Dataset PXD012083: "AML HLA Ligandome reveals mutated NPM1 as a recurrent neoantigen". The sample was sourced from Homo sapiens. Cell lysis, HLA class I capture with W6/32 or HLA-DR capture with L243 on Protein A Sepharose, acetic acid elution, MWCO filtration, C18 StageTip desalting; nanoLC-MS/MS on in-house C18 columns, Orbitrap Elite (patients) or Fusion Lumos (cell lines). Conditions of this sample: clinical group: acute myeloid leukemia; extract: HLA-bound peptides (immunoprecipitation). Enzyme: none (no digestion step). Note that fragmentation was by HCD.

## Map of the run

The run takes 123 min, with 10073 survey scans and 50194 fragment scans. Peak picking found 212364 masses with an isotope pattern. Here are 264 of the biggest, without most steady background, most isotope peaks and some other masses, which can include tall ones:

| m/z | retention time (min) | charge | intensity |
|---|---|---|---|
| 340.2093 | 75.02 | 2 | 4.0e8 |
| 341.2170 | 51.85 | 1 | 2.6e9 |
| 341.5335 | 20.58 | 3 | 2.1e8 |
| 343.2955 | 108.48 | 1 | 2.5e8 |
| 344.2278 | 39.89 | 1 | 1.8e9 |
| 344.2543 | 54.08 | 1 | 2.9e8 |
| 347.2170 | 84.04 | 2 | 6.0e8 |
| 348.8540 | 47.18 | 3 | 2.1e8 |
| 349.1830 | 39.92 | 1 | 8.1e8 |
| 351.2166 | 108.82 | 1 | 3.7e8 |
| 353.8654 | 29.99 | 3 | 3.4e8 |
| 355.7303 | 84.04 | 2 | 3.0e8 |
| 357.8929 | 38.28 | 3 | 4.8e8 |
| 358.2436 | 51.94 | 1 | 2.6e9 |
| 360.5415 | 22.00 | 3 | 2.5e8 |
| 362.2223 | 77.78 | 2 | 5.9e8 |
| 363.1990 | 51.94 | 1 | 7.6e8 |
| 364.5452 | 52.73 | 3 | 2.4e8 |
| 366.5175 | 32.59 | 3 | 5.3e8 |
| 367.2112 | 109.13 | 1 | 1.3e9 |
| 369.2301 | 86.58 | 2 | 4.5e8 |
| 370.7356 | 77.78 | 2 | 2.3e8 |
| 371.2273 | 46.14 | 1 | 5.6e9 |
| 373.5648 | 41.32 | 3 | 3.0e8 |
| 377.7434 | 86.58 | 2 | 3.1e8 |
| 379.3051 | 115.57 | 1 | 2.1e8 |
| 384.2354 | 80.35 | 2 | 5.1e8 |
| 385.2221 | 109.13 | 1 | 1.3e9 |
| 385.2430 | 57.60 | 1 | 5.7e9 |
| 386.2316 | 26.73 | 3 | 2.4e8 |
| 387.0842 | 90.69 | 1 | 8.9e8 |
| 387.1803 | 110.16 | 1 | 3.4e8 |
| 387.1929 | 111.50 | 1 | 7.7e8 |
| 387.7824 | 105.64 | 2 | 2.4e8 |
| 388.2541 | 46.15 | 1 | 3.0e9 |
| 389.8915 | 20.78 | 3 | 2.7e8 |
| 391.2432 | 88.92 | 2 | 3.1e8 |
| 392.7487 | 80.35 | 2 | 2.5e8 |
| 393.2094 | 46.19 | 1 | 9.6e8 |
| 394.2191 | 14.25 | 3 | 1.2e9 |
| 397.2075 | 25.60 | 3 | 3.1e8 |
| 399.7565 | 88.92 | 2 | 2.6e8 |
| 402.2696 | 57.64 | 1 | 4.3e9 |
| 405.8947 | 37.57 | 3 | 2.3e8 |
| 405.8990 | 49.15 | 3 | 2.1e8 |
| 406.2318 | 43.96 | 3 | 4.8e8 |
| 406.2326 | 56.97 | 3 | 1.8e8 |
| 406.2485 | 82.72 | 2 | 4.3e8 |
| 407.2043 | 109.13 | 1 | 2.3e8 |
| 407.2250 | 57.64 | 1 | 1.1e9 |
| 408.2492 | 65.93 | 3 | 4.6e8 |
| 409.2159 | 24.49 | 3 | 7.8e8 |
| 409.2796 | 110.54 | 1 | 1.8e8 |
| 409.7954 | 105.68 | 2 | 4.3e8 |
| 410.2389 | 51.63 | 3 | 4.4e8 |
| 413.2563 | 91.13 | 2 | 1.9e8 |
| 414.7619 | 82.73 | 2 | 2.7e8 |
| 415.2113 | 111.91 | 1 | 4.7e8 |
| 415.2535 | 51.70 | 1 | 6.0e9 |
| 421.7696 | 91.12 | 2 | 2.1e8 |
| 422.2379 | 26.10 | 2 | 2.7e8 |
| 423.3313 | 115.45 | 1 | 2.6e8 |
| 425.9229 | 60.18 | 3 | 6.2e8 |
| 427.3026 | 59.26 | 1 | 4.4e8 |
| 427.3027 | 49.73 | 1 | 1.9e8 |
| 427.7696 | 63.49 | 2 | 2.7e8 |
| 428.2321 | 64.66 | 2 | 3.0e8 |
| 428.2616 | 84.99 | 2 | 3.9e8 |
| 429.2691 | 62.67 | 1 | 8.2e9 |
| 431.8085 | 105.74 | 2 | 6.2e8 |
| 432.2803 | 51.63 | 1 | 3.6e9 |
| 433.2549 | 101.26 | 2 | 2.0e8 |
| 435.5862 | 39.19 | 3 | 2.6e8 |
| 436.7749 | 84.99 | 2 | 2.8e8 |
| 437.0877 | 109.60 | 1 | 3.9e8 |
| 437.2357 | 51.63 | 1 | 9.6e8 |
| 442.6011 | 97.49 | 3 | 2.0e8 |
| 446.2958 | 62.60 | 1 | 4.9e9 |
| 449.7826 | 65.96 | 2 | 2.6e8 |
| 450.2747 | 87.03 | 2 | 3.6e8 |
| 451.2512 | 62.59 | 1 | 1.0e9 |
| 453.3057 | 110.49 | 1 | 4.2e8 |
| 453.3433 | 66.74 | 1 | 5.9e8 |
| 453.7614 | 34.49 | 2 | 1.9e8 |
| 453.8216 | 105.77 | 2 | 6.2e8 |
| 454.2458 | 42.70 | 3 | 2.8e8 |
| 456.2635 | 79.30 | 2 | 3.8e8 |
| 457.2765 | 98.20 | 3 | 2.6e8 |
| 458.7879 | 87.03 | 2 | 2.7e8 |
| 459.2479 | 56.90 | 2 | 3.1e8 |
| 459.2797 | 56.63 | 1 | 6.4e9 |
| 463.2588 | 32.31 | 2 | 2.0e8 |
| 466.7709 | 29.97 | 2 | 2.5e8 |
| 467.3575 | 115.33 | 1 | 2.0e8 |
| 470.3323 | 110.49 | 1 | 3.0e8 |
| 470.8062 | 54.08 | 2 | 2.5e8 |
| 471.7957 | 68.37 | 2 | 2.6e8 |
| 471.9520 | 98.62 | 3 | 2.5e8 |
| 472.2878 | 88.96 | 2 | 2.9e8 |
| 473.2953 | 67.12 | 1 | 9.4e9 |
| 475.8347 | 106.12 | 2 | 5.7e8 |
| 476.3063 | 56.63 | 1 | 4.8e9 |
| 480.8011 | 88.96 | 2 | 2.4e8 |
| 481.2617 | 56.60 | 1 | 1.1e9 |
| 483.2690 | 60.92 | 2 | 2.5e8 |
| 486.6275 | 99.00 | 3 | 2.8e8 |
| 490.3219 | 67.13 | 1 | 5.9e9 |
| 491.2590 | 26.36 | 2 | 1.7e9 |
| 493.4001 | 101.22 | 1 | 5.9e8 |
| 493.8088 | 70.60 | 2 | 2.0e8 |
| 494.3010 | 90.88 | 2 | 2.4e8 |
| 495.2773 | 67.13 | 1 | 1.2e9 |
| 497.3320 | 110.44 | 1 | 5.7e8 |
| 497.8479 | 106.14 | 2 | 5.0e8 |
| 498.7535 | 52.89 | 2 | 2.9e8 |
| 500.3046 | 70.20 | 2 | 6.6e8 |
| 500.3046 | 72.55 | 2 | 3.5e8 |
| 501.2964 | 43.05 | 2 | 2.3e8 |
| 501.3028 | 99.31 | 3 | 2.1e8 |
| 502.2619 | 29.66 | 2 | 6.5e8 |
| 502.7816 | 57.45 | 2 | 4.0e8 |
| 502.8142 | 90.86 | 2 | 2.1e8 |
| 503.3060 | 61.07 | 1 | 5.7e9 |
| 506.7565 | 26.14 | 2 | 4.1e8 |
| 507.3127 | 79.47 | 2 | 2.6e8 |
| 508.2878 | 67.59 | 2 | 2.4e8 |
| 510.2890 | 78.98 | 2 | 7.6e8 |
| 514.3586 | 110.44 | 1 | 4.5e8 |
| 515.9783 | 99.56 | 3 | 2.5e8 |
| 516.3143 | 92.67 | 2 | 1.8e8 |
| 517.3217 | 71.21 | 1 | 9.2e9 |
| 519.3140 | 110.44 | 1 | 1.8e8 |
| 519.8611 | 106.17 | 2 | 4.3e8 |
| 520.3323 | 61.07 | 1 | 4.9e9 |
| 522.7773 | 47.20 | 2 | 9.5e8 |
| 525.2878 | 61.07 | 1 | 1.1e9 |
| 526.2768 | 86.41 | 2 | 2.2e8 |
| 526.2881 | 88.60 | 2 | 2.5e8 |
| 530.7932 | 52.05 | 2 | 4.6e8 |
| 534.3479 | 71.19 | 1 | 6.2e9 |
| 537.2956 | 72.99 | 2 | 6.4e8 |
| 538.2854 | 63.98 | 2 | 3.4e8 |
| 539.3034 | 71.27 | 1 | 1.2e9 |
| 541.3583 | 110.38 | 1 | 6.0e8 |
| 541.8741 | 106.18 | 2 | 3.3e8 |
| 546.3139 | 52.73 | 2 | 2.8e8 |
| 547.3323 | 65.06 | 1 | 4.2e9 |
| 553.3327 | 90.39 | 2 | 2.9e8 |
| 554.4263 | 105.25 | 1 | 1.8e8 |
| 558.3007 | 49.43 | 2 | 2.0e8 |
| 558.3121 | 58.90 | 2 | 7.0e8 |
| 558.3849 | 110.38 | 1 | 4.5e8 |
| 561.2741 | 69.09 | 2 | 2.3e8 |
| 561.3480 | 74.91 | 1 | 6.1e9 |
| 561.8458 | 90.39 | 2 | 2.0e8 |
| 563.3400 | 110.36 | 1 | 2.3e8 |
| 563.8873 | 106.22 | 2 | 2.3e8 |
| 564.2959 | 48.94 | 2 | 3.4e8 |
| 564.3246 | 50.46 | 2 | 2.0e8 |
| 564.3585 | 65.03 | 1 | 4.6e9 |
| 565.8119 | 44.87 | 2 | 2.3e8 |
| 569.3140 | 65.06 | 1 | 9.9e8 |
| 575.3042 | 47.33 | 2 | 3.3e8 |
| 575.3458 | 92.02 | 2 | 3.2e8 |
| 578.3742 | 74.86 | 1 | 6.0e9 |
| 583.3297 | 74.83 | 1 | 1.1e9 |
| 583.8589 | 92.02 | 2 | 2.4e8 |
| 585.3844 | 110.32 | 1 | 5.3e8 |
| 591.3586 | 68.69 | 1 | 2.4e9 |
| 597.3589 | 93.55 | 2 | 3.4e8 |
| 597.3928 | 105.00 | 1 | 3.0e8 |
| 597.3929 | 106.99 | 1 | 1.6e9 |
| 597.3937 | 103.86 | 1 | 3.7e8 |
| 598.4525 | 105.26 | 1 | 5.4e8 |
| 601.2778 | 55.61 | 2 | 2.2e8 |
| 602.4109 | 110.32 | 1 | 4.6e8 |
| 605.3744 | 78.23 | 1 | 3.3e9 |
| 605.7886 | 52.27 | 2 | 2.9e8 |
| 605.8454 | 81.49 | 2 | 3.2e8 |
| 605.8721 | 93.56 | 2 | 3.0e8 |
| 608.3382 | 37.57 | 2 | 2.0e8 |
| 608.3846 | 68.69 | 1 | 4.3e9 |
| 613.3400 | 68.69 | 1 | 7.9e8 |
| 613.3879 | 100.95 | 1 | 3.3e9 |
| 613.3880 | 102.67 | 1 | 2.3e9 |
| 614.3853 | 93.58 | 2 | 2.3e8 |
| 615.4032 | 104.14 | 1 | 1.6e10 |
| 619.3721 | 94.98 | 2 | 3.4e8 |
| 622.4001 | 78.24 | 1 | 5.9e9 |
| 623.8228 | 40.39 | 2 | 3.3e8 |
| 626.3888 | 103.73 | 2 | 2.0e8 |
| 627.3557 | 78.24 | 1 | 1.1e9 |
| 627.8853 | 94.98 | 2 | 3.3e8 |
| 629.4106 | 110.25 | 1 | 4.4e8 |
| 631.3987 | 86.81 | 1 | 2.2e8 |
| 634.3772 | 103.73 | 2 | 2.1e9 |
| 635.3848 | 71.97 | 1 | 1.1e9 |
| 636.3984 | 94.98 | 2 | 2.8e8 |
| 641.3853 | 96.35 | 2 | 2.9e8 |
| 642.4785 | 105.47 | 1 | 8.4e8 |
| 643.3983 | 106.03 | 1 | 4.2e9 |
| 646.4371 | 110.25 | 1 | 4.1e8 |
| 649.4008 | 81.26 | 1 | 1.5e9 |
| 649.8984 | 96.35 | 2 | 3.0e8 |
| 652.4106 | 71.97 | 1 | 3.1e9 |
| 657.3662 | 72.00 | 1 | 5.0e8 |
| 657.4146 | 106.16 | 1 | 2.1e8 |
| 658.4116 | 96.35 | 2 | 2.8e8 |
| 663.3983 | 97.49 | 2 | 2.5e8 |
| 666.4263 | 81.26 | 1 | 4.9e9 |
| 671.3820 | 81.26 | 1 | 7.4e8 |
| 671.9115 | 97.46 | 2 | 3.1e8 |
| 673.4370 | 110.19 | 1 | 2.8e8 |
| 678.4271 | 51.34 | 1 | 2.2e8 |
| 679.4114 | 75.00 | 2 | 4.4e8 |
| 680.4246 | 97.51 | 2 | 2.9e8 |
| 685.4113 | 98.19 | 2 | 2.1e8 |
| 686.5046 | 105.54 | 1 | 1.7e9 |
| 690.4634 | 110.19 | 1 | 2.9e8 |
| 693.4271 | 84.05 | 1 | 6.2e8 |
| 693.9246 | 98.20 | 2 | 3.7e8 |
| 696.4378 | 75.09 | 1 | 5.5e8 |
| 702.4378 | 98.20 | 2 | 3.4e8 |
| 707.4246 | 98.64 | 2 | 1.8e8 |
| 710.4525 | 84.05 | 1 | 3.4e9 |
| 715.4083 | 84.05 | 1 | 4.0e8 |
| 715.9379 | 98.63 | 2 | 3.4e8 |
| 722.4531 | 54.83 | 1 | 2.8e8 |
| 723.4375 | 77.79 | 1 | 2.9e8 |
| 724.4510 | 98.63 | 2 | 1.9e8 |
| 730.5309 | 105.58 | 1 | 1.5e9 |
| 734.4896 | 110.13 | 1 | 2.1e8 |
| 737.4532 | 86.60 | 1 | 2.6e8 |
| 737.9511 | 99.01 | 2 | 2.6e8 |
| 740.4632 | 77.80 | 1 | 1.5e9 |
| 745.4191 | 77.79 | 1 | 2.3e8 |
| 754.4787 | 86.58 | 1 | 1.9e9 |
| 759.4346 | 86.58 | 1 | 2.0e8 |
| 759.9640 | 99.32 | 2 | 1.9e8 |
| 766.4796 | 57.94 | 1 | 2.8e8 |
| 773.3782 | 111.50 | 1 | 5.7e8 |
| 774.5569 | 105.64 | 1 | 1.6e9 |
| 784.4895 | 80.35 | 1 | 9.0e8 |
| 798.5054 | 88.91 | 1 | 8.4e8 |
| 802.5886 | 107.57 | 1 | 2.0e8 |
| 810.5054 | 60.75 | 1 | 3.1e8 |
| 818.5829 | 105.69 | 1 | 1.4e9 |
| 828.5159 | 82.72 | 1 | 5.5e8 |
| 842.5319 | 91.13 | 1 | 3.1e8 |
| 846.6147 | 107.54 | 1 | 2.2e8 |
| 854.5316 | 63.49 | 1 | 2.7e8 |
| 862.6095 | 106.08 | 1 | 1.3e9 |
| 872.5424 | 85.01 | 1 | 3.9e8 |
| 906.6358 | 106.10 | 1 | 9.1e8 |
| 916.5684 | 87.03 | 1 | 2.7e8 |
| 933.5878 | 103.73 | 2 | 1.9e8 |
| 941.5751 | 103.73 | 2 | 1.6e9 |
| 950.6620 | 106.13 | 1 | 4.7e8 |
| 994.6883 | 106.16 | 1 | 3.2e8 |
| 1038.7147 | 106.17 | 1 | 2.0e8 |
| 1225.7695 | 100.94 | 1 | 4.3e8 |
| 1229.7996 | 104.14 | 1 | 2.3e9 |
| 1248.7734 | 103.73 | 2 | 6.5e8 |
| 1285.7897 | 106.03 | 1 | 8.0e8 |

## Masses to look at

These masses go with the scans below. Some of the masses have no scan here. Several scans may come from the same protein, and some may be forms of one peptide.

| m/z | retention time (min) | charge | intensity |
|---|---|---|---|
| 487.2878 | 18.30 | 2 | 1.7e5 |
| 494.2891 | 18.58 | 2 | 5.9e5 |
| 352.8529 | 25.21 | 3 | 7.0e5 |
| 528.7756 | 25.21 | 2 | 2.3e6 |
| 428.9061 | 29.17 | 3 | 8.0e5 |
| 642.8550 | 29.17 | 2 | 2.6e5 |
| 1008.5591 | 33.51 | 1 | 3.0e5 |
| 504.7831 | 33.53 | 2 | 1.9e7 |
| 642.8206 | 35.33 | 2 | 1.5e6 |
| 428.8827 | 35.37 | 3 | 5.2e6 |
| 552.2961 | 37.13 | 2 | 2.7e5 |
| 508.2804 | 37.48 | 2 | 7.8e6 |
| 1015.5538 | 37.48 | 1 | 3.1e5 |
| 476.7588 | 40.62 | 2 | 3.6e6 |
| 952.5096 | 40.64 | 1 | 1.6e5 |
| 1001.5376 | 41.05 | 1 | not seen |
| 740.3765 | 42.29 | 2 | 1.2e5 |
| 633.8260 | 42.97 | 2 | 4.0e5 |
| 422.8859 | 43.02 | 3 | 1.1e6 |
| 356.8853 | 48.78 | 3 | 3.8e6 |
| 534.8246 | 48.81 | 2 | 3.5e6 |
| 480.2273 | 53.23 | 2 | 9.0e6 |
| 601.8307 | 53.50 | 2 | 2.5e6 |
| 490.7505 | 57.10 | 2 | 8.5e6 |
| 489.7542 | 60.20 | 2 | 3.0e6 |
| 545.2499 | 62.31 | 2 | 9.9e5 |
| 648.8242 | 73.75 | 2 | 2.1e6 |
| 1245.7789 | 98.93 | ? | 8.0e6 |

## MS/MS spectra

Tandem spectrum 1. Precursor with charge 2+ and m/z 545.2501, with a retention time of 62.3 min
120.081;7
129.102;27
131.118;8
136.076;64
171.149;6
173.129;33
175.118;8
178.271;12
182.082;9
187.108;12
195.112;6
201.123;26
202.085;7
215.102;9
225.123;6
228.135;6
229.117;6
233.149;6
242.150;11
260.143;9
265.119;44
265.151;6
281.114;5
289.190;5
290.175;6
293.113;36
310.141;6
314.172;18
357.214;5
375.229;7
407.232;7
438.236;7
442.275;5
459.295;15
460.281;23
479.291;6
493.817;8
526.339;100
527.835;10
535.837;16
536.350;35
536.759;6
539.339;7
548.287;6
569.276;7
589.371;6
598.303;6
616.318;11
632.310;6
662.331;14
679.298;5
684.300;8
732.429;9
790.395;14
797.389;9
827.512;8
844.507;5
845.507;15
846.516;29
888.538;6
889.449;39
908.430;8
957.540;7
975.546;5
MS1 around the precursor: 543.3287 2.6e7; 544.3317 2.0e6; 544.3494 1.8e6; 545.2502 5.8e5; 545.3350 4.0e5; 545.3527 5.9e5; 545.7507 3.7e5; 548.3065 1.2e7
Candidate sequences:
1. YEIDMKQY 99%
Peak labels: 182.082 y1+; 310.141 y2+; 438.236 y3+; 569.276 y4+; 684.300 y5+; 797.389 y6+; 293.113 b2+; 265.119 a2+; 136.076 imm Y

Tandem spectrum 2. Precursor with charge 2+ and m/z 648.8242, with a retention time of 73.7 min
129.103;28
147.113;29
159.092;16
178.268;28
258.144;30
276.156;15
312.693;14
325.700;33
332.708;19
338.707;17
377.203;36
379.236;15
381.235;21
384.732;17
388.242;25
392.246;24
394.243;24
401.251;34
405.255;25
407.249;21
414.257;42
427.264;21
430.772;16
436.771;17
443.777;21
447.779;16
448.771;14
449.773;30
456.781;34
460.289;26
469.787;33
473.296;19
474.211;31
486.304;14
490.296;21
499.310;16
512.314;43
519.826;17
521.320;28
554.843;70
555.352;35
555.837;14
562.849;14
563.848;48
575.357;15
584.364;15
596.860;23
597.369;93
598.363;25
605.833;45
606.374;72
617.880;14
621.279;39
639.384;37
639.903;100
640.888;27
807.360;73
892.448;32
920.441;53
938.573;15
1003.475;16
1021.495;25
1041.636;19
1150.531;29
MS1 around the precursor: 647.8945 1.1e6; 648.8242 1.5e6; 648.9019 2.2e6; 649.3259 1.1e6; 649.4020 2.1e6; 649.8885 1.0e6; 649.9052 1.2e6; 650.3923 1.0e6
Candidate sequences:
1. RMADFWLTEK 99%
Peak labels: 147.113 y1+; 276.156 y2+; 377.203 y3+; 490.296 y4+; 474.211 b4+; 621.279 b5+; 807.360 b6+; 920.441 b7+; 1021.495 b8+; 1150.531 b9+; 129.103 y1-H2O+; 258.144 y2-H2O+; 1003.475 b8-H2O+; 892.448 a7+; 159.092 imm W

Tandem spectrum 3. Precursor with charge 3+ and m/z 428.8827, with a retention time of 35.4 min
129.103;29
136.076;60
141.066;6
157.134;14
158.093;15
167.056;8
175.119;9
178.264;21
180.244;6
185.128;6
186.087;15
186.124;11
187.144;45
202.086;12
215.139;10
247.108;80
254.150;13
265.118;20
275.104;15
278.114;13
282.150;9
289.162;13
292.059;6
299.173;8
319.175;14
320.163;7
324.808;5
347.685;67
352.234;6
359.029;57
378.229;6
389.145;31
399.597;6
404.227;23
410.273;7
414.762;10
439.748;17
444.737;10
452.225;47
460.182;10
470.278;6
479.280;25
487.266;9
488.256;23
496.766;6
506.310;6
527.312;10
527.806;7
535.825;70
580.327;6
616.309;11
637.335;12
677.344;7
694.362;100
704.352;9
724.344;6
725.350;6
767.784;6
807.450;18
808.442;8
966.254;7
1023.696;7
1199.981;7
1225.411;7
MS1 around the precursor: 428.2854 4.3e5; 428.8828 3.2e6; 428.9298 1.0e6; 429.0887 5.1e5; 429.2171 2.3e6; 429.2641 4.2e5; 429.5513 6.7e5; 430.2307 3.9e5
Candidate sequences:
1. EYNAIGGKYNR 99%
Peak labels: 175.119 y1+; 289.162 y2+; 452.225 y3+; 637.335 y5+; 319.175 y5++; 694.362 y6+; 347.685 y6++; 807.450 y7+; 404.227 y7++; 439.748 y8++; 496.766 y9++; 158.093 y1-NH3+; 282.150 y4-NH3++; 488.256 y9-NH3++; 275.104 b2-H2O+; 389.145 b3-H2O+; 460.182 b4-H2O+; 265.118 a2+; 157.134 internal AI-CO; 185.128 internal AI; 186.087 internal NA; 186.124 internal GK; 278.114 internal YN; 299.173 internal NAI; 136.076 imm Y

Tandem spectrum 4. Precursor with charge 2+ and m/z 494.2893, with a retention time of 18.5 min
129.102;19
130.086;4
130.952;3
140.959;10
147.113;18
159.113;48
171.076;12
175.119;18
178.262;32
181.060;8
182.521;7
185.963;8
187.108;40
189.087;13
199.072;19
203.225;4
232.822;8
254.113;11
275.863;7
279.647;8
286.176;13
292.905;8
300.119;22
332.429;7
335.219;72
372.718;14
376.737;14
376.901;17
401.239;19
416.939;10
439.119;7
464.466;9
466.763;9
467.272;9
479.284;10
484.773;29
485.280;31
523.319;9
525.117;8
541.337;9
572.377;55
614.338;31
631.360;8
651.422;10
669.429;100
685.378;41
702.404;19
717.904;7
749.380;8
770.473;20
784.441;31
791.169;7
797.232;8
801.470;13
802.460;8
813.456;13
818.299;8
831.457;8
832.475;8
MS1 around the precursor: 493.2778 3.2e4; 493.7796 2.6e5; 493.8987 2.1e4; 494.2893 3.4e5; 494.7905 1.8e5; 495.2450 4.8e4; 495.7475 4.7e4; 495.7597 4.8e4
Candidate sequences:
1. SVVAGGRVSR 85%
Peak labels: 175.119 y1+; 631.360 y6+; 702.404 y7+; 801.470 y8+; 401.239 y8++; 187.108 b2+; 286.176 b3+; 813.456 b9+; 614.338 y6-NH3+; 685.378 y7-NH3+; 784.441 y8-NH3+; 159.113 a2+; 485.280 parent-H2O++

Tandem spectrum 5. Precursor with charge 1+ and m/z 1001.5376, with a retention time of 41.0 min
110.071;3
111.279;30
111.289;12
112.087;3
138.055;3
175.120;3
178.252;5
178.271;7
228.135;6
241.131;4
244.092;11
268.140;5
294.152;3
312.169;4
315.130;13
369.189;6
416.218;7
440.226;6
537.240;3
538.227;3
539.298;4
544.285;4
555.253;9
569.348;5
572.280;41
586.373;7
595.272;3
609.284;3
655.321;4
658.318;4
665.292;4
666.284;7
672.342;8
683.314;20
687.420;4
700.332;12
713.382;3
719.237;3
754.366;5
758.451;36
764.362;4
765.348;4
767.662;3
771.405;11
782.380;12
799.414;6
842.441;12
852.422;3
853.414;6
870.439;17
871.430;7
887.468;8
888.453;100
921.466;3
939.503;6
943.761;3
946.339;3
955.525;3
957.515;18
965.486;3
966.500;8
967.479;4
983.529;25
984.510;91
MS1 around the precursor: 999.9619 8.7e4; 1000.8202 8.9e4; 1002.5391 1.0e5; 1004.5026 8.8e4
Candidate sequences:
1. NEATRQVAL 99%
Peak labels: 586.373 y5+; 687.420 y6+; 758.451 y7+; 244.092 b2+; 315.130 b3+; 572.280 b5+; 700.332 b6+; 799.414 b7+; 870.439 b8+; 569.348 y5-NH3+; 555.253 b5-NH3+; 683.314 b6-NH3+; 782.380 b7-NH3+; 852.422 b8-H2O+; 853.414 b8-NH3+; 544.285 a5+; 672.342 a6+; 983.529 parent-H2O+; 984.510 parent-NH3+; 228.135 internal QV; 112.087 imm R-NH3

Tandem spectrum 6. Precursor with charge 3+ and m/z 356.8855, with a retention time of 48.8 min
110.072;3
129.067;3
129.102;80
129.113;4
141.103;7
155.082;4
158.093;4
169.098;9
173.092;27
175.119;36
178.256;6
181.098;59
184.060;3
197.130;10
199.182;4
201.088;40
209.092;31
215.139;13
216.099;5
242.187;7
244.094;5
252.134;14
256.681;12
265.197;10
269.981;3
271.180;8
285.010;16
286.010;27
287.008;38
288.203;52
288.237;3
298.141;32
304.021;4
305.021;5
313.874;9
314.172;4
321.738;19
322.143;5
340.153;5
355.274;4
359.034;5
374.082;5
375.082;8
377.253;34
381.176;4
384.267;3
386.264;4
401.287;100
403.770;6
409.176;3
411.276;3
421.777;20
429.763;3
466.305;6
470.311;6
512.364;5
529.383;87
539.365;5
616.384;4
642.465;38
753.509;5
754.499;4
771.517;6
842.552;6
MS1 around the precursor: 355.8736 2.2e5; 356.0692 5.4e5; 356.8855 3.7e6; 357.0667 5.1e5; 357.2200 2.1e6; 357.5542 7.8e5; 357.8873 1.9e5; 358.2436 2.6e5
Candidate sequences:
1. EPAEIKIIR 99%
Peak labels: 175.119 y1+; 288.203 y2+; 401.287 y3+; 529.383 y4+; 265.197 y4++; 642.465 y5+; 321.738 y5++; 771.517 y6+; 386.264 y6++; 842.552 y7+; 421.777 y7++; 470.311 y8++; 313.874 y8+++; 298.141 b3+; 158.093 y1-NH3+; 271.180 y2-NH3+; 384.267 y3-NH3+; 512.364 y4-NH3+; 256.681 y4-NH3++; 753.509 y6-H2O+; 377.253 y6-H2O++; 209.092 b2-H2O+; 409.176 b4-H2O+; 141.103 internal PA-CO; 169.098 internal PA; 173.092 internal AE-CO; 201.088 internal AE; 242.187 internal IK; 314.172 internal AEI; 355.274 internal IKI; 129.113 imm R

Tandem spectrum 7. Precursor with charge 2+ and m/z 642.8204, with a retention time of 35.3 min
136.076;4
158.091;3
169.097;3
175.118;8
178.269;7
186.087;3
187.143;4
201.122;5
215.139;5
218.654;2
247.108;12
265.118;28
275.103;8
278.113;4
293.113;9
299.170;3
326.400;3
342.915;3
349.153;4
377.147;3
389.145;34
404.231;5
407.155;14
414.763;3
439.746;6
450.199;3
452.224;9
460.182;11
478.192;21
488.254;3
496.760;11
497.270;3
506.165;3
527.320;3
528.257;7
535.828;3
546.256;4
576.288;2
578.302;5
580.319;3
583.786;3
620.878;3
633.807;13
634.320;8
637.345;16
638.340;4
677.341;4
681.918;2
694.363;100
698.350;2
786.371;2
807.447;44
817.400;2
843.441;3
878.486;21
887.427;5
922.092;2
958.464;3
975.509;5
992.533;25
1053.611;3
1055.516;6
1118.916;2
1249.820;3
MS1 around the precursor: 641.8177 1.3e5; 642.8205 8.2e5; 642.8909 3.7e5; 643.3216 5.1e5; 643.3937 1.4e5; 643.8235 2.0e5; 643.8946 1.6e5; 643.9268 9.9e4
The same neutral mass as scan 3, in a different charge state and at about the same time. The peaks in common include that scan's y1+, y3+, y5+, y6+, y7+, y7++, y8++ and y9++.
Candidate sequences:
1. EYNAIGGKYNR 99%
Peak labels: 175.118 y1+; 452.224 y3+; 580.319 y4+; 637.345 y5+; 694.363 y6+; 807.447 y7+; 404.231 y7++; 878.486 y8+; 439.746 y8++; 992.533 y9+; 496.760 y9++; 578.302 y10++; 293.113 b2+; 407.155 b3+; 478.192 b4+; 158.091 y1-NH3+; 677.341 y6-NH3+; 975.509 y9-NH3+; 488.254 y9-NH3++; 275.103 b2-H2O+; 389.145 b3-H2O+; 460.182 b4-H2O+; 265.118 a2+; 450.199 a4+; 633.807 parent-H2O++; 186.087 internal NA; 278.113 internal YN; 299.170 internal NAI; 349.153 internal YNA; 136.076 imm Y

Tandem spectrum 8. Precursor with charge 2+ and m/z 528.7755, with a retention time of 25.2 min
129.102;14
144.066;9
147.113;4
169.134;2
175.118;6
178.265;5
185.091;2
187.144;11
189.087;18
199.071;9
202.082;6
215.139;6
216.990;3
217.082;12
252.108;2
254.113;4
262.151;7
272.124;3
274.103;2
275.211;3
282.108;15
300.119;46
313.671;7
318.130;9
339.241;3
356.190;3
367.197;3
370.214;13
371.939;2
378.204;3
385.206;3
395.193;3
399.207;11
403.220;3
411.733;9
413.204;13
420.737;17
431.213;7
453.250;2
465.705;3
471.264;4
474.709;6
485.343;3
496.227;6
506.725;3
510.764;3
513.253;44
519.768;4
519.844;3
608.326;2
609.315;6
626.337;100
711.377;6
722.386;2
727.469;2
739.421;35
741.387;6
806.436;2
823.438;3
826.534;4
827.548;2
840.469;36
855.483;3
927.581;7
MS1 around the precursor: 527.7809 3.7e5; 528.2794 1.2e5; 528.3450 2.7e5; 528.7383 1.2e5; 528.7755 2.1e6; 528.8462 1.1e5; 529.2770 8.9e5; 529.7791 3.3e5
Candidate sequences:
1. DTTIINHSR 99%
Peak labels: 175.118 y1+; 262.151 y2+; 399.207 y3+; 513.253 y4+; 626.337 y5+; 313.671 y5++; 739.421 y6+; 370.214 y6++; 840.469 y7+; 420.737 y7++; 471.264 y8++; 217.082 b2+; 318.130 b3+; 431.213 b4+; 496.227 y4-NH3+; 608.326 y5-H2O+; 609.315 y5-NH3+; 823.438 y7-NH3+; 411.733 y7-H2O++; 199.071 b2-H2O+; 300.119 b3-H2O+; 413.204 b4-H2O+; 189.087 a2+; 403.220 a4+; 519.768 parent-H2O++; 187.144 internal TI-CO; 215.139 internal TI; 252.108 internal NH

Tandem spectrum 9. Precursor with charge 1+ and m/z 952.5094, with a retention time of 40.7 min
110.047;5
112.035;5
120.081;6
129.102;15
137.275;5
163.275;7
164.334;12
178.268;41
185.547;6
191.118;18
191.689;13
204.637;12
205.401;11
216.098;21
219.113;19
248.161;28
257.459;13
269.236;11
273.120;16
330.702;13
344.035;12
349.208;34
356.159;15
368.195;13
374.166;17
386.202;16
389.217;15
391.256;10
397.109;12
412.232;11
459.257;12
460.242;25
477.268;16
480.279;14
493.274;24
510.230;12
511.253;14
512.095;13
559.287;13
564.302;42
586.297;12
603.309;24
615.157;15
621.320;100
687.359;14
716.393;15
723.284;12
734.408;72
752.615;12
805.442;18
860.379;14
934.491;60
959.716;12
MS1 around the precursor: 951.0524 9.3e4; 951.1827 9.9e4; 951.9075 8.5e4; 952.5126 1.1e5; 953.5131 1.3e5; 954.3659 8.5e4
Candidate sequences:
1. FAIGSQTTK 99%
Peak labels: 248.161 y2+; 349.208 y3+; 477.268 y4+; 564.302 y5+; 621.320 y6+; 734.408 y7+; 805.442 y8+; 219.113 b2+; 389.217 b4+; 129.102 y1-H2O+; 459.257 y4-H2O+; 460.242 y4-NH3+; 603.309 y6-H2O+; 716.393 y7-H2O+; 586.297 b6-H2O+; 191.118 a2+; 216.098 internal SQ; 273.120 internal GSQ; 374.166 internal GSQT; 386.202 internal IGSQ; 120.081 imm F

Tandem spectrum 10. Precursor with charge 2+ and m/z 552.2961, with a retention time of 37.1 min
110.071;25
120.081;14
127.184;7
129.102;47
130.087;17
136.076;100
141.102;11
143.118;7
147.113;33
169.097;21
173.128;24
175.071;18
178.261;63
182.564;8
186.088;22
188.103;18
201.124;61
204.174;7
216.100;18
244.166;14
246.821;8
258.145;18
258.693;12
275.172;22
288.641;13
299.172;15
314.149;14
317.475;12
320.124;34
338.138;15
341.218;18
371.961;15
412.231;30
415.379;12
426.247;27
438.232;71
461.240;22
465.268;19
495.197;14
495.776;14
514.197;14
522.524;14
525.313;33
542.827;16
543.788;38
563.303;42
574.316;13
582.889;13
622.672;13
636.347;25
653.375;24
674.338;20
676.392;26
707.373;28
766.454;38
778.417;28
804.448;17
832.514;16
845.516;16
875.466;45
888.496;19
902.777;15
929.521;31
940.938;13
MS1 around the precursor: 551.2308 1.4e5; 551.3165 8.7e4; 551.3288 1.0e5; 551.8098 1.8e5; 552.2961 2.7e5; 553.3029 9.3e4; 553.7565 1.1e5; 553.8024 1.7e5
Candidate sequences:
1. SSYLQIHQK 99%
Peak labels: 147.113 y1+; 275.172 y2+; 412.231 y3+; 525.313 y4+; 653.375 y5+; 766.454 y6+; 929.521 y7+; 465.268 y7++; 175.071 b2+; 338.138 b3+; 129.102 y1-H2O+; 130.087 y1-NH3+; 258.145 y2-NH3+; 636.347 y5-NH3+; 320.124 b3-H2O+; 543.788 parent-NH3++; 110.071 imm H; 136.076 imm Y

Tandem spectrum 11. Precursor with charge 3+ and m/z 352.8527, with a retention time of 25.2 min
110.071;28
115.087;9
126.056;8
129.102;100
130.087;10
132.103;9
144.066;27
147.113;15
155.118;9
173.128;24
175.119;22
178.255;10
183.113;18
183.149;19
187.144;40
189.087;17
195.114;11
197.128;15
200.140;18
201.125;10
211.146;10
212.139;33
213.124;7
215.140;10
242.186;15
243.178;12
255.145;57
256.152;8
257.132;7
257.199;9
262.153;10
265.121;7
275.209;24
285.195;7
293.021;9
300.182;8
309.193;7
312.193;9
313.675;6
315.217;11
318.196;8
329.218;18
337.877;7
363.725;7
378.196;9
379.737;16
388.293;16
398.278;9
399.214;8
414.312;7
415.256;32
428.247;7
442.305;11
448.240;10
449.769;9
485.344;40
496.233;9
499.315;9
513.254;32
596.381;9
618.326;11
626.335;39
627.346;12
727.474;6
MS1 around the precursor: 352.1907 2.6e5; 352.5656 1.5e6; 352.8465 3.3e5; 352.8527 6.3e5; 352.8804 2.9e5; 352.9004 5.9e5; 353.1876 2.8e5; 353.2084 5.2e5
Same neutral mass as scan 8, at another charge and at about the same time. Recurring here: scan 8's y1+, y2+, y3+, y4+, y5+ and y5++.
Candidate sequences:
1. DTTIINHSR 99%
Peak labels: 175.119 y1+; 262.153 y2+; 399.214 y3+; 513.254 y4+; 257.132 y4++; 626.335 y5+; 313.675 y5++; 496.233 y4-NH3+; 189.087 a2+; 110.071 imm H
Likely also present: KTVIEPLKK, charge 3, m/z 352.57; its peaks: 147.113 y1+; 275.209 y2+; 329.218 b3+; 388.293 y3+; 442.305 b4+; 485.344 y4+; 727.474 y6+

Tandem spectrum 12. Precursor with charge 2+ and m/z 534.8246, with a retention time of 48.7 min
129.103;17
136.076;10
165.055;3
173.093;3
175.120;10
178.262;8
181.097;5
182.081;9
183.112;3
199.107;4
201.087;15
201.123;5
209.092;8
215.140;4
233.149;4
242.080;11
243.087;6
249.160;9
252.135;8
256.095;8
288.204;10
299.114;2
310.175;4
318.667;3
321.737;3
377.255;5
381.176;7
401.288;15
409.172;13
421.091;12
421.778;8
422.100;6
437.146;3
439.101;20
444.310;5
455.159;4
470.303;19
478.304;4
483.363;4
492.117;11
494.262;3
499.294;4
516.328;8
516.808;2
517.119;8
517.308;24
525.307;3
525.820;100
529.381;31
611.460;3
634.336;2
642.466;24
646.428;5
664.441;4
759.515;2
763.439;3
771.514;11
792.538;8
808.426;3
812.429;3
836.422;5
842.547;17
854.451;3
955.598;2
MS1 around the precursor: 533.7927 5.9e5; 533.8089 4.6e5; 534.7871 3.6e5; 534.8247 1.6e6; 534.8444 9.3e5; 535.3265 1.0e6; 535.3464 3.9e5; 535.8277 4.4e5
The same neutral mass as scan 6, at another charge and at about the same time. Recurring here: scan 6's y3+, y4+, y5+, y5++, y6+, y7+, y7++ and y8++.
Candidate sequences:
1. EPAEIKIIR 99%
Peak labels: 175.120 y1+; 288.204 y2+; 401.288 y3+; 529.381 y4+; 642.466 y5+; 321.737 y5++; 771.514 y6+; 842.547 y7+; 421.778 y7++; 470.303 y8++; 377.255 y6-H2O++; 209.092 b2-H2O+; 409.172 b4-H2O+; 763.439 b7-H2O+; 199.107 a2+; 525.820 parent-H2O++; 173.093 internal AE-CO; 201.087 internal AE

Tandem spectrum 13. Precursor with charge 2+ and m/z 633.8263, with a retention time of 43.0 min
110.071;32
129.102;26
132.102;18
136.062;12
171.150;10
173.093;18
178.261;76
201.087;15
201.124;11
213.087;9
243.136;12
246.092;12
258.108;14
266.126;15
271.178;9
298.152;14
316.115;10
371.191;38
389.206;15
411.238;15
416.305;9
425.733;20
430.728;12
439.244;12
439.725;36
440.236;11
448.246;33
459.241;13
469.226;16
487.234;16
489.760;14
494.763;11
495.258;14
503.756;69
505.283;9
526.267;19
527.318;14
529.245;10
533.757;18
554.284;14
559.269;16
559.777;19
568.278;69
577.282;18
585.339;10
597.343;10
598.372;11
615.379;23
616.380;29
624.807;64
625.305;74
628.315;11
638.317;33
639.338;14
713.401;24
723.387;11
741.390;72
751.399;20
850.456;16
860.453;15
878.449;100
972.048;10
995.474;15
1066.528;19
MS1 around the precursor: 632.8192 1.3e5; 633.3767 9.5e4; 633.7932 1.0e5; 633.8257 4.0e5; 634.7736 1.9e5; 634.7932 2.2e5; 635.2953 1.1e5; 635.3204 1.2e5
Candidate sequences:
1. EENRVLHQEL 99%
Peak labels: 132.102 y1+; 389.206 y3+; 526.267 y4+; 639.338 y5+; 529.245 b4+; 628.315 b5+; 741.390 b6+; 371.191 b6++; 878.449 b7+; 439.725 b7++; 503.756 b8++; 568.278 b9++; 243.136 y2-H2O+; 439.244 y7-NH3++; 723.387 b6-H2O+; 860.453 b7-H2O+; 430.728 b7-H2O++; 559.269 b9-H2O++; 850.456 a7+; 625.305 parent-NH3++; 258.108 internal QE; 266.126 internal HQ; 110.071 imm H

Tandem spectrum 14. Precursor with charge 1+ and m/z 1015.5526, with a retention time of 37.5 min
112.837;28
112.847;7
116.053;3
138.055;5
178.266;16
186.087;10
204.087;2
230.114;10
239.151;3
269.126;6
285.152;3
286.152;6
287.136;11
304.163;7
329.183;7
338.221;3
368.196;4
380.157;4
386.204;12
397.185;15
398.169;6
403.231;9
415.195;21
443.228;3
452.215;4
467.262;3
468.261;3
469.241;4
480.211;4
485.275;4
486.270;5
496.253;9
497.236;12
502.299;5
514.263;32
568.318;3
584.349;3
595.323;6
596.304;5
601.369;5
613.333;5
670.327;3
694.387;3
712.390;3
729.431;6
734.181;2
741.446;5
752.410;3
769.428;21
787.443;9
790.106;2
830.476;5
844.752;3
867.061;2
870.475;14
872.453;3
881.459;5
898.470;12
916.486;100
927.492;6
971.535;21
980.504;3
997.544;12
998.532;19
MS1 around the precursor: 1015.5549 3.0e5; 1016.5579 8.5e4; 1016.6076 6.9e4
Candidate sequences:
1. ANTQVVREV 99%
Peak labels: 403.231 y3+; 502.299 y4+; 601.369 y5+; 729.431 y6+; 830.476 y7+; 186.087 b2+; 287.136 b3+; 415.195 b4+; 514.263 b5+; 613.333 b6+; 769.428 b7+; 898.470 b8+; 485.275 y4-NH3+; 584.349 y5-NH3+; 927.492 y8-NH3+; 397.185 b4-H2O+; 398.169 b4-NH3+; 496.253 b5-H2O+; 497.236 b5-NH3+; 595.323 b6-H2O+; 596.304 b6-NH3+; 752.410 b7-NH3+; 881.459 b8-NH3+; 486.270 a5+; 997.544 parent-H2O+; 998.532 parent-NH3+; 230.114 internal TQ; 286.152 internal RE; 329.183 internal TQV; 443.228 internal NTQV

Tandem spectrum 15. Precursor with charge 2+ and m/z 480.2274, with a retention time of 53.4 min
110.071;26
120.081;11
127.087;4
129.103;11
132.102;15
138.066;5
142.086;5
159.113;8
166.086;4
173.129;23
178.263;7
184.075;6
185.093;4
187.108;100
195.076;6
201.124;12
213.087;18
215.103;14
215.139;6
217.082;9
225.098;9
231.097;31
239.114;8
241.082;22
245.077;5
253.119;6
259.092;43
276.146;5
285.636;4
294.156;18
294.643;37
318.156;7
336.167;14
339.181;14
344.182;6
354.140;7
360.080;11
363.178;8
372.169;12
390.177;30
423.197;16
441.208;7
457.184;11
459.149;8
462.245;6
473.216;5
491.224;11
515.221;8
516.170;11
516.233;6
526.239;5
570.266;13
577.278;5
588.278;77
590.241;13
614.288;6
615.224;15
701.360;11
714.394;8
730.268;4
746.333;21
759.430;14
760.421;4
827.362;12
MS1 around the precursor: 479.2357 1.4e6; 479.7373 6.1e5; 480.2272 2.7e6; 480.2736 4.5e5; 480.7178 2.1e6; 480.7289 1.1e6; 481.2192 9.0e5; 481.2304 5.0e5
Candidate sequences:
1. EEIPTHSF 99%
Peak labels: 166.086 y1+; 253.119 y2+; 390.177 y3+; 491.224 y4+; 588.278 y5+; 294.643 y5++; 701.360 y6+; 259.092 b2+; 372.169 y3-H2O+; 473.216 y4-H2O+; 285.636 y5-H2O++; 241.082 b2-H2O+; 231.097 a2+; 344.182 a3+; 318.156 internal PTH-H2O; 336.167 internal PTH; 423.197 internal PTHS; 110.071 imm H; 120.081 imm F

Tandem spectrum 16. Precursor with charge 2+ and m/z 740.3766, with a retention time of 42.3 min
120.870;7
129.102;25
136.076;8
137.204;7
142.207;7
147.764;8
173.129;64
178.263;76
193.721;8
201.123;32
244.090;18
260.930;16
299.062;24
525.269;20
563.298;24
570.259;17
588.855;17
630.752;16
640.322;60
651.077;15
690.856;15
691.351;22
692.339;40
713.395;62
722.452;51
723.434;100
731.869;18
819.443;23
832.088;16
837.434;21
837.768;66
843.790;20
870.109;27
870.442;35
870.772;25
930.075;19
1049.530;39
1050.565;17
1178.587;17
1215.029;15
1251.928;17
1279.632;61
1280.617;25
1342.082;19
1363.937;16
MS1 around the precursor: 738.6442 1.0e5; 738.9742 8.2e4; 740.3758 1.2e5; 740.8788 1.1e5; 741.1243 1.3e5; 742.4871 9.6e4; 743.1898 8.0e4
Candidate sequences:
1. TVTETEKQWTTR 98%
Peak labels: 563.298 y4+; 691.351 y5+; 819.443 y6+; 1049.530 y8+; 525.269 y8++; 1178.587 y9+; 1279.632 y10+; 640.322 y10++; 201.123 b2+; 173.129 a2+; 731.869 parent-NH3++

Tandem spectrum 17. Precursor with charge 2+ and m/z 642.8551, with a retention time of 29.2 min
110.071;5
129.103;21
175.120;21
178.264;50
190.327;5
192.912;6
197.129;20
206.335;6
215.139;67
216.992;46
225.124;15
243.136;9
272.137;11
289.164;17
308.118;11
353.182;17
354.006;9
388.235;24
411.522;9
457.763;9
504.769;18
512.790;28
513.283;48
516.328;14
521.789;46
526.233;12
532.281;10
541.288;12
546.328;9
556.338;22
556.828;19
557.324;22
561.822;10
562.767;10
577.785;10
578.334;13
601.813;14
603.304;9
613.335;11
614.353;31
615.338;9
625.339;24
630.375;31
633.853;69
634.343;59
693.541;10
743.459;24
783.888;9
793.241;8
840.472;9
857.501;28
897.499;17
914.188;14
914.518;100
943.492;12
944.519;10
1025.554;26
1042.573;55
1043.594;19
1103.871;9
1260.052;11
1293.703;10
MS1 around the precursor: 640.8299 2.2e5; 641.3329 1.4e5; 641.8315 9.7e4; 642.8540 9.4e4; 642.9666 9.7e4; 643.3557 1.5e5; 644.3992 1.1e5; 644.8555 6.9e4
Candidate sequences:
1. EIQGNINKVNR 99%
Peak labels: 175.120 y1+; 289.164 y2+; 388.235 y3+; 516.328 y4+; 630.375 y5+; 743.459 y6+; 857.501 y7+; 914.518 y8+; 457.763 y8++; 1042.573 y9+; 521.789 y9++; 578.334 y10++; 243.136 b2+; 272.137 y2-NH3+; 613.335 y5-NH3+; 840.472 y7-NH3+; 897.499 y8-NH3+; 1025.554 y9-NH3+; 513.283 y9-NH3++; 225.124 b2-H2O+; 353.182 b3-H2O+; 215.139 a2+; 633.853 parent-H2O++; 634.343 parent-NH3++

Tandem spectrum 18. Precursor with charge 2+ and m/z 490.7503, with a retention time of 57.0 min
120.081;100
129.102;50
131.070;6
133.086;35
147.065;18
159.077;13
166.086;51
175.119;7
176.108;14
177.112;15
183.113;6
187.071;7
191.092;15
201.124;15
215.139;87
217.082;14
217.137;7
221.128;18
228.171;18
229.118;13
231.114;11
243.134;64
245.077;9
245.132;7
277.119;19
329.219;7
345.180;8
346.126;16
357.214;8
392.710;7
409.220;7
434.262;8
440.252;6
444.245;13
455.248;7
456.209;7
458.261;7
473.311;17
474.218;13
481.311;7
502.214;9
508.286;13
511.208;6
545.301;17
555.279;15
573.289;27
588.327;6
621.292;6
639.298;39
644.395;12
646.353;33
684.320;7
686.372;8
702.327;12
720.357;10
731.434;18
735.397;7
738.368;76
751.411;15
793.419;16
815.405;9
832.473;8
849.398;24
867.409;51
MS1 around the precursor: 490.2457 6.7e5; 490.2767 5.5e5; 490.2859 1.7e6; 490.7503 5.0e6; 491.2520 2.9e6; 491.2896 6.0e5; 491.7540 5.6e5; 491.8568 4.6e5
Candidate sequences:
1. IEVKTDEF 85%
2. LEDKSLEF 15%
Another sequence also explains some of the peaks.
Peak labels, taking the likeliest candidate: 166.086 y1+; 511.208 y4+; 639.298 y5+; 738.368 y6+; 867.409 y7+; 243.134 b2+; 686.372 b6+; 277.119 y2-H2O+; 621.292 y5-H2O+; 720.357 y6-H2O+; 849.398 y7-H2O+; 215.139 a2+; 201.124 internal EV-CO; 217.082 internal TD; 228.171 internal VK; 229.118 internal EV; 245.077 internal DE; 329.219 internal VKT; 345.180 internal KTD; 346.126 internal TDE; 357.214 internal EVK; 444.245 internal VKTD; 458.261 internal EVKT; 474.218 internal KTDE; 120.081 imm F

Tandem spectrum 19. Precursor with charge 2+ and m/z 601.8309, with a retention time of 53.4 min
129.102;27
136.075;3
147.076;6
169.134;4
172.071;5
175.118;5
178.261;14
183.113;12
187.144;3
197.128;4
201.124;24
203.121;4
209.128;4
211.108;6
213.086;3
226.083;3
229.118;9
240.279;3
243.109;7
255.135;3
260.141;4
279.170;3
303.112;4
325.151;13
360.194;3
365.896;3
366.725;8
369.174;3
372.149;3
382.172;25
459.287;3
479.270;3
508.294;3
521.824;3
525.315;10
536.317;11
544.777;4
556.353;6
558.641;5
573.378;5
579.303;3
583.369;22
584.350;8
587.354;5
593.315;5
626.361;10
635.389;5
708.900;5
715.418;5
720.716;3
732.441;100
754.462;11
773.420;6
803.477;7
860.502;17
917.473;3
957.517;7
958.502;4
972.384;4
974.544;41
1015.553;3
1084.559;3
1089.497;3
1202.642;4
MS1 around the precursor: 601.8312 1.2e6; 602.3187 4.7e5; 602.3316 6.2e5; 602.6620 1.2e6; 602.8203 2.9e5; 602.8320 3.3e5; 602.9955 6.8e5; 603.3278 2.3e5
Candidate sequences:
1. EVNGAPVYVVR 99%
Peak labels: 175.118 y1+; 536.317 y4+; 635.389 y5+; 732.441 y6+; 366.725 y6++; 803.477 y7+; 860.502 y8+; 974.544 y9+; 229.118 b2+; 715.418 y6-NH3+; 957.517 y9-NH3+; 211.108 b2-H2O+; 325.151 b3-H2O+; 382.172 b4-H2O+; 201.124 a2+; 593.315 parent-NH3++; 169.134 internal PV-CO; 172.071 internal NG; 197.128 internal PV; 243.109 internal NGA; 360.194 internal PVY; 136.075 imm Y

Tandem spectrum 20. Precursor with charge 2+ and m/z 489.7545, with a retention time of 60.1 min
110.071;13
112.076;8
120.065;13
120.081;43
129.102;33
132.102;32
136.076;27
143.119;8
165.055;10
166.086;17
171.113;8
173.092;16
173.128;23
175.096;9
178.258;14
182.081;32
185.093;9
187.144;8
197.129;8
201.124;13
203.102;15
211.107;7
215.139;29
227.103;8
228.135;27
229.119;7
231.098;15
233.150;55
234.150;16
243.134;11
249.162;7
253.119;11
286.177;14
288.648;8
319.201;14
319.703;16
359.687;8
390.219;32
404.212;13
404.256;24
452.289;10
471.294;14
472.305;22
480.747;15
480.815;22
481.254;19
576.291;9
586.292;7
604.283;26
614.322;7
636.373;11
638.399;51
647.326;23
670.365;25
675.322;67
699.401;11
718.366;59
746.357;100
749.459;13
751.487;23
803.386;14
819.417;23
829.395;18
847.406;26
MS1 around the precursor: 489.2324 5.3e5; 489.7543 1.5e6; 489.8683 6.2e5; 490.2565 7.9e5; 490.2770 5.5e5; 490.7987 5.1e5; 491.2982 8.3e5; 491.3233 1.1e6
Candidate sequences:
1. DRQGFAATL 98%
Peak labels: 132.102 y1+; 233.150 y2+; 604.283 b5+; 675.322 b6+; 746.357 b7+; 847.406 b8+; 215.139 y2-H2O+; 286.177 y3-H2O+; 829.395 b8-H2O+; 576.291 a5+; 647.326 a6+; 718.366 a7+; 819.417 a8+; 480.747 parent-H2O++; 120.081 imm F

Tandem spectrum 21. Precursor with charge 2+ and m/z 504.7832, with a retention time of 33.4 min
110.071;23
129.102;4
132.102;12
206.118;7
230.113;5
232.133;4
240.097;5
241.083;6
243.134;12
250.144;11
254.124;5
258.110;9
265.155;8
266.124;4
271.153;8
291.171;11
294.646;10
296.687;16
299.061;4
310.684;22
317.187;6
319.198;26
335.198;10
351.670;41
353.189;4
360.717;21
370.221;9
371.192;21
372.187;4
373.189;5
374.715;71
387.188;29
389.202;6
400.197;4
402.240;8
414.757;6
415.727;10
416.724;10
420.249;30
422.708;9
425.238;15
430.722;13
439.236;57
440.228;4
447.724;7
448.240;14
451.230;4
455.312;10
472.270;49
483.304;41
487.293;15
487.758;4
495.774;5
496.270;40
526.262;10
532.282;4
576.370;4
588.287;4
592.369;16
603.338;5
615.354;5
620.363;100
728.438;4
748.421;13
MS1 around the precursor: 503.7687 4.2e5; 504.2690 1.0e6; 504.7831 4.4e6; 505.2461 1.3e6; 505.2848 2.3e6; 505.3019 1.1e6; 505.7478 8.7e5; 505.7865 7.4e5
Compared with scan 13, the neutral mass is about 258.09 Da lighter. Recurring here: that scan's y1+, y3+ and y4+. Moved by the same mass, divided by the ion's charge: scan 13's b4+ to 271.153 (b2+ here), b5+ to 370.221 (b3+ here), b6+ to 483.304 (b4+ here), b7+ to 620.363 (b5+ here), b7++ to 310.684 (b5++ here).
Candidate sequences:
1. NRVLHQEL 99%
Peak labels: 132.102 y1+; 389.202 y3+; 526.262 y4+; 271.153 b2+; 370.221 b3+; 483.304 b4+; 620.363 b5+; 310.684 b5++; 748.421 b6+; 374.715 b6++; 439.236 b7++; 243.134 y2-H2O+; 371.192 y3-H2O+; 254.124 b2-NH3+; 603.338 b5-NH3+; 430.722 b7-NH3++; 455.312 a4+; 592.369 a5+; 495.774 parent-H2O++; 496.270 parent-NH3++; 230.113 internal QE-CO; 240.097 internal QE-H2O; 258.110 internal QE; 266.124 internal HQ; 110.071 imm H

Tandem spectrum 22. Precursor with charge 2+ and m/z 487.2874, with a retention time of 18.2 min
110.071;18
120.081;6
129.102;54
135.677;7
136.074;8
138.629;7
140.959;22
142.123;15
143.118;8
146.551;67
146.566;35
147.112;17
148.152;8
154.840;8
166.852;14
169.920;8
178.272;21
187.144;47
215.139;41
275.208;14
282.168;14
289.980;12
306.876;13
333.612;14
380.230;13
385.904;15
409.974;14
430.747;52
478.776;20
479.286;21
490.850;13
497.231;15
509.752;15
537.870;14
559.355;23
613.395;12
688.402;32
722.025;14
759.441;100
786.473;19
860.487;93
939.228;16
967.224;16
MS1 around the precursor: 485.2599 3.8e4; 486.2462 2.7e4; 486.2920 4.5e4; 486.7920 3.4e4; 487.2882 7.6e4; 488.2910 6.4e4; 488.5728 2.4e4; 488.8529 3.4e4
Candidate sequences:
1. ITAENVAKK 99%
Peak labels: 147.112 y1+; 275.208 y2+; 559.355 y5+; 688.402 y6+; 759.441 y7+; 860.487 y8+; 430.747 y8++; 215.139 b2+; 129.102 y1-H2O+; 187.144 a2+; 478.776 parent-NH3++

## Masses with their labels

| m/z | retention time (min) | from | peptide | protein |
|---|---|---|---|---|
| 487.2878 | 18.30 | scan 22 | ITAENVAKK | ACAT2 |
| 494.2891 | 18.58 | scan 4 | SVVAGGRVSR | CIT |
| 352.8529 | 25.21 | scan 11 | DTTIINHSR | AMOTL1 |
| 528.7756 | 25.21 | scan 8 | DTTIINHSR | AMOTL1 |
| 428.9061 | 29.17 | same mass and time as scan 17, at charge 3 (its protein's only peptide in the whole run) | EIQGNINKVNR | IQGAP2 (rests on one peptide) |
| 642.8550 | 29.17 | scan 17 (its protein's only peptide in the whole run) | EIQGNINKVNR | IQGAP2 (rests on one peptide) |
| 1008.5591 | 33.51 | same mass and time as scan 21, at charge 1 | NRVLHQEL | AMOTL1 |
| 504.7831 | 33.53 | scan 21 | NRVLHQEL | AMOTL1 |
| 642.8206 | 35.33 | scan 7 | EYNAIGGKYNR | FDPS |
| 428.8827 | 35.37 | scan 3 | EYNAIGGKYNR | FDPS |
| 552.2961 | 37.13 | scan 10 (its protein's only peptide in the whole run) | SSYLQIHQK | ZNF226 (rests on one peptide) |
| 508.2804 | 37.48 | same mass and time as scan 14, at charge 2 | ANTQVVREV | ARHGAP1 |
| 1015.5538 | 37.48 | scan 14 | ANTQVVREV | ARHGAP1 |
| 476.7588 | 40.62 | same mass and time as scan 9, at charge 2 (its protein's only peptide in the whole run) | FAIGSQTTK | PCNP (rests on one peptide) |
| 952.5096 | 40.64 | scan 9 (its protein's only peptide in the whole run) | FAIGSQTTK | PCNP (rests on one peptide) |
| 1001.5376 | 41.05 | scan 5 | NEATRQVAL | ZNG1A (or a close relative) |
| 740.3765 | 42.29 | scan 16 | TVTETEKQWTTR | ZNG1A |
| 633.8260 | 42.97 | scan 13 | EENRVLHQEL | AMOTL1 |
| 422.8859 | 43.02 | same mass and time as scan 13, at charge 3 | EENRVLHQEL | AMOTL1 |
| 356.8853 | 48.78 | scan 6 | EPAEIKIIR | SPART |
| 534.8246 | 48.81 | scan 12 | EPAEIKIIR | SPART |
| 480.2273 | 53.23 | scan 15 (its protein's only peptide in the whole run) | EEIPTHSF | TMEM135 (rests on one peptide) |
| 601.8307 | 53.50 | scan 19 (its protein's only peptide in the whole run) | EVNGAPVYVVR | ATP11B (rests on one peptide) |
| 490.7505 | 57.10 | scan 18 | IEVKTDEF | ACAT2 |
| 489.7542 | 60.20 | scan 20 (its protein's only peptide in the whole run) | DRQGFAATL | UGCG (rests on one peptide) |
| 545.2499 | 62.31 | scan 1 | YEIDMKQY | CIT |
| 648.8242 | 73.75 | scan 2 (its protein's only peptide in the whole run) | RMADFWLTEK | MRPL17 (rests on one peptide) |
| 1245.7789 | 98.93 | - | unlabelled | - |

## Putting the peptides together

- Scans 1 and 4: 2 peptides of Citron Rho-interacting kinase (CIT, O14578). These scans cover residues 1560-1569 and 1752-1759 of its 2027 residues.
- Scans 5 and 16: 2 peptides of Zinc-regulated GTPase metalloprotein activator 1A (ZNG1A, Q9BRT8). These scans cover residues 188-196 and 376-387 of its 395 residues. 1 of the peptides could also come from a close relative.
- Scans 8, 11, 13 and 21: 3 peptides of Angiomotin-like protein 1 (AMOTL1, Q8IY63). These scans cover residues 450-459 and 713-721 of its 956 residues.
- Scans 18 and 22: 2 peptides of Acetyl-CoA acetyltransferase, cytosolic (ACAT2, Q9BWD1). These scans cover residues 162-170 and 214-221 of its 397 residues.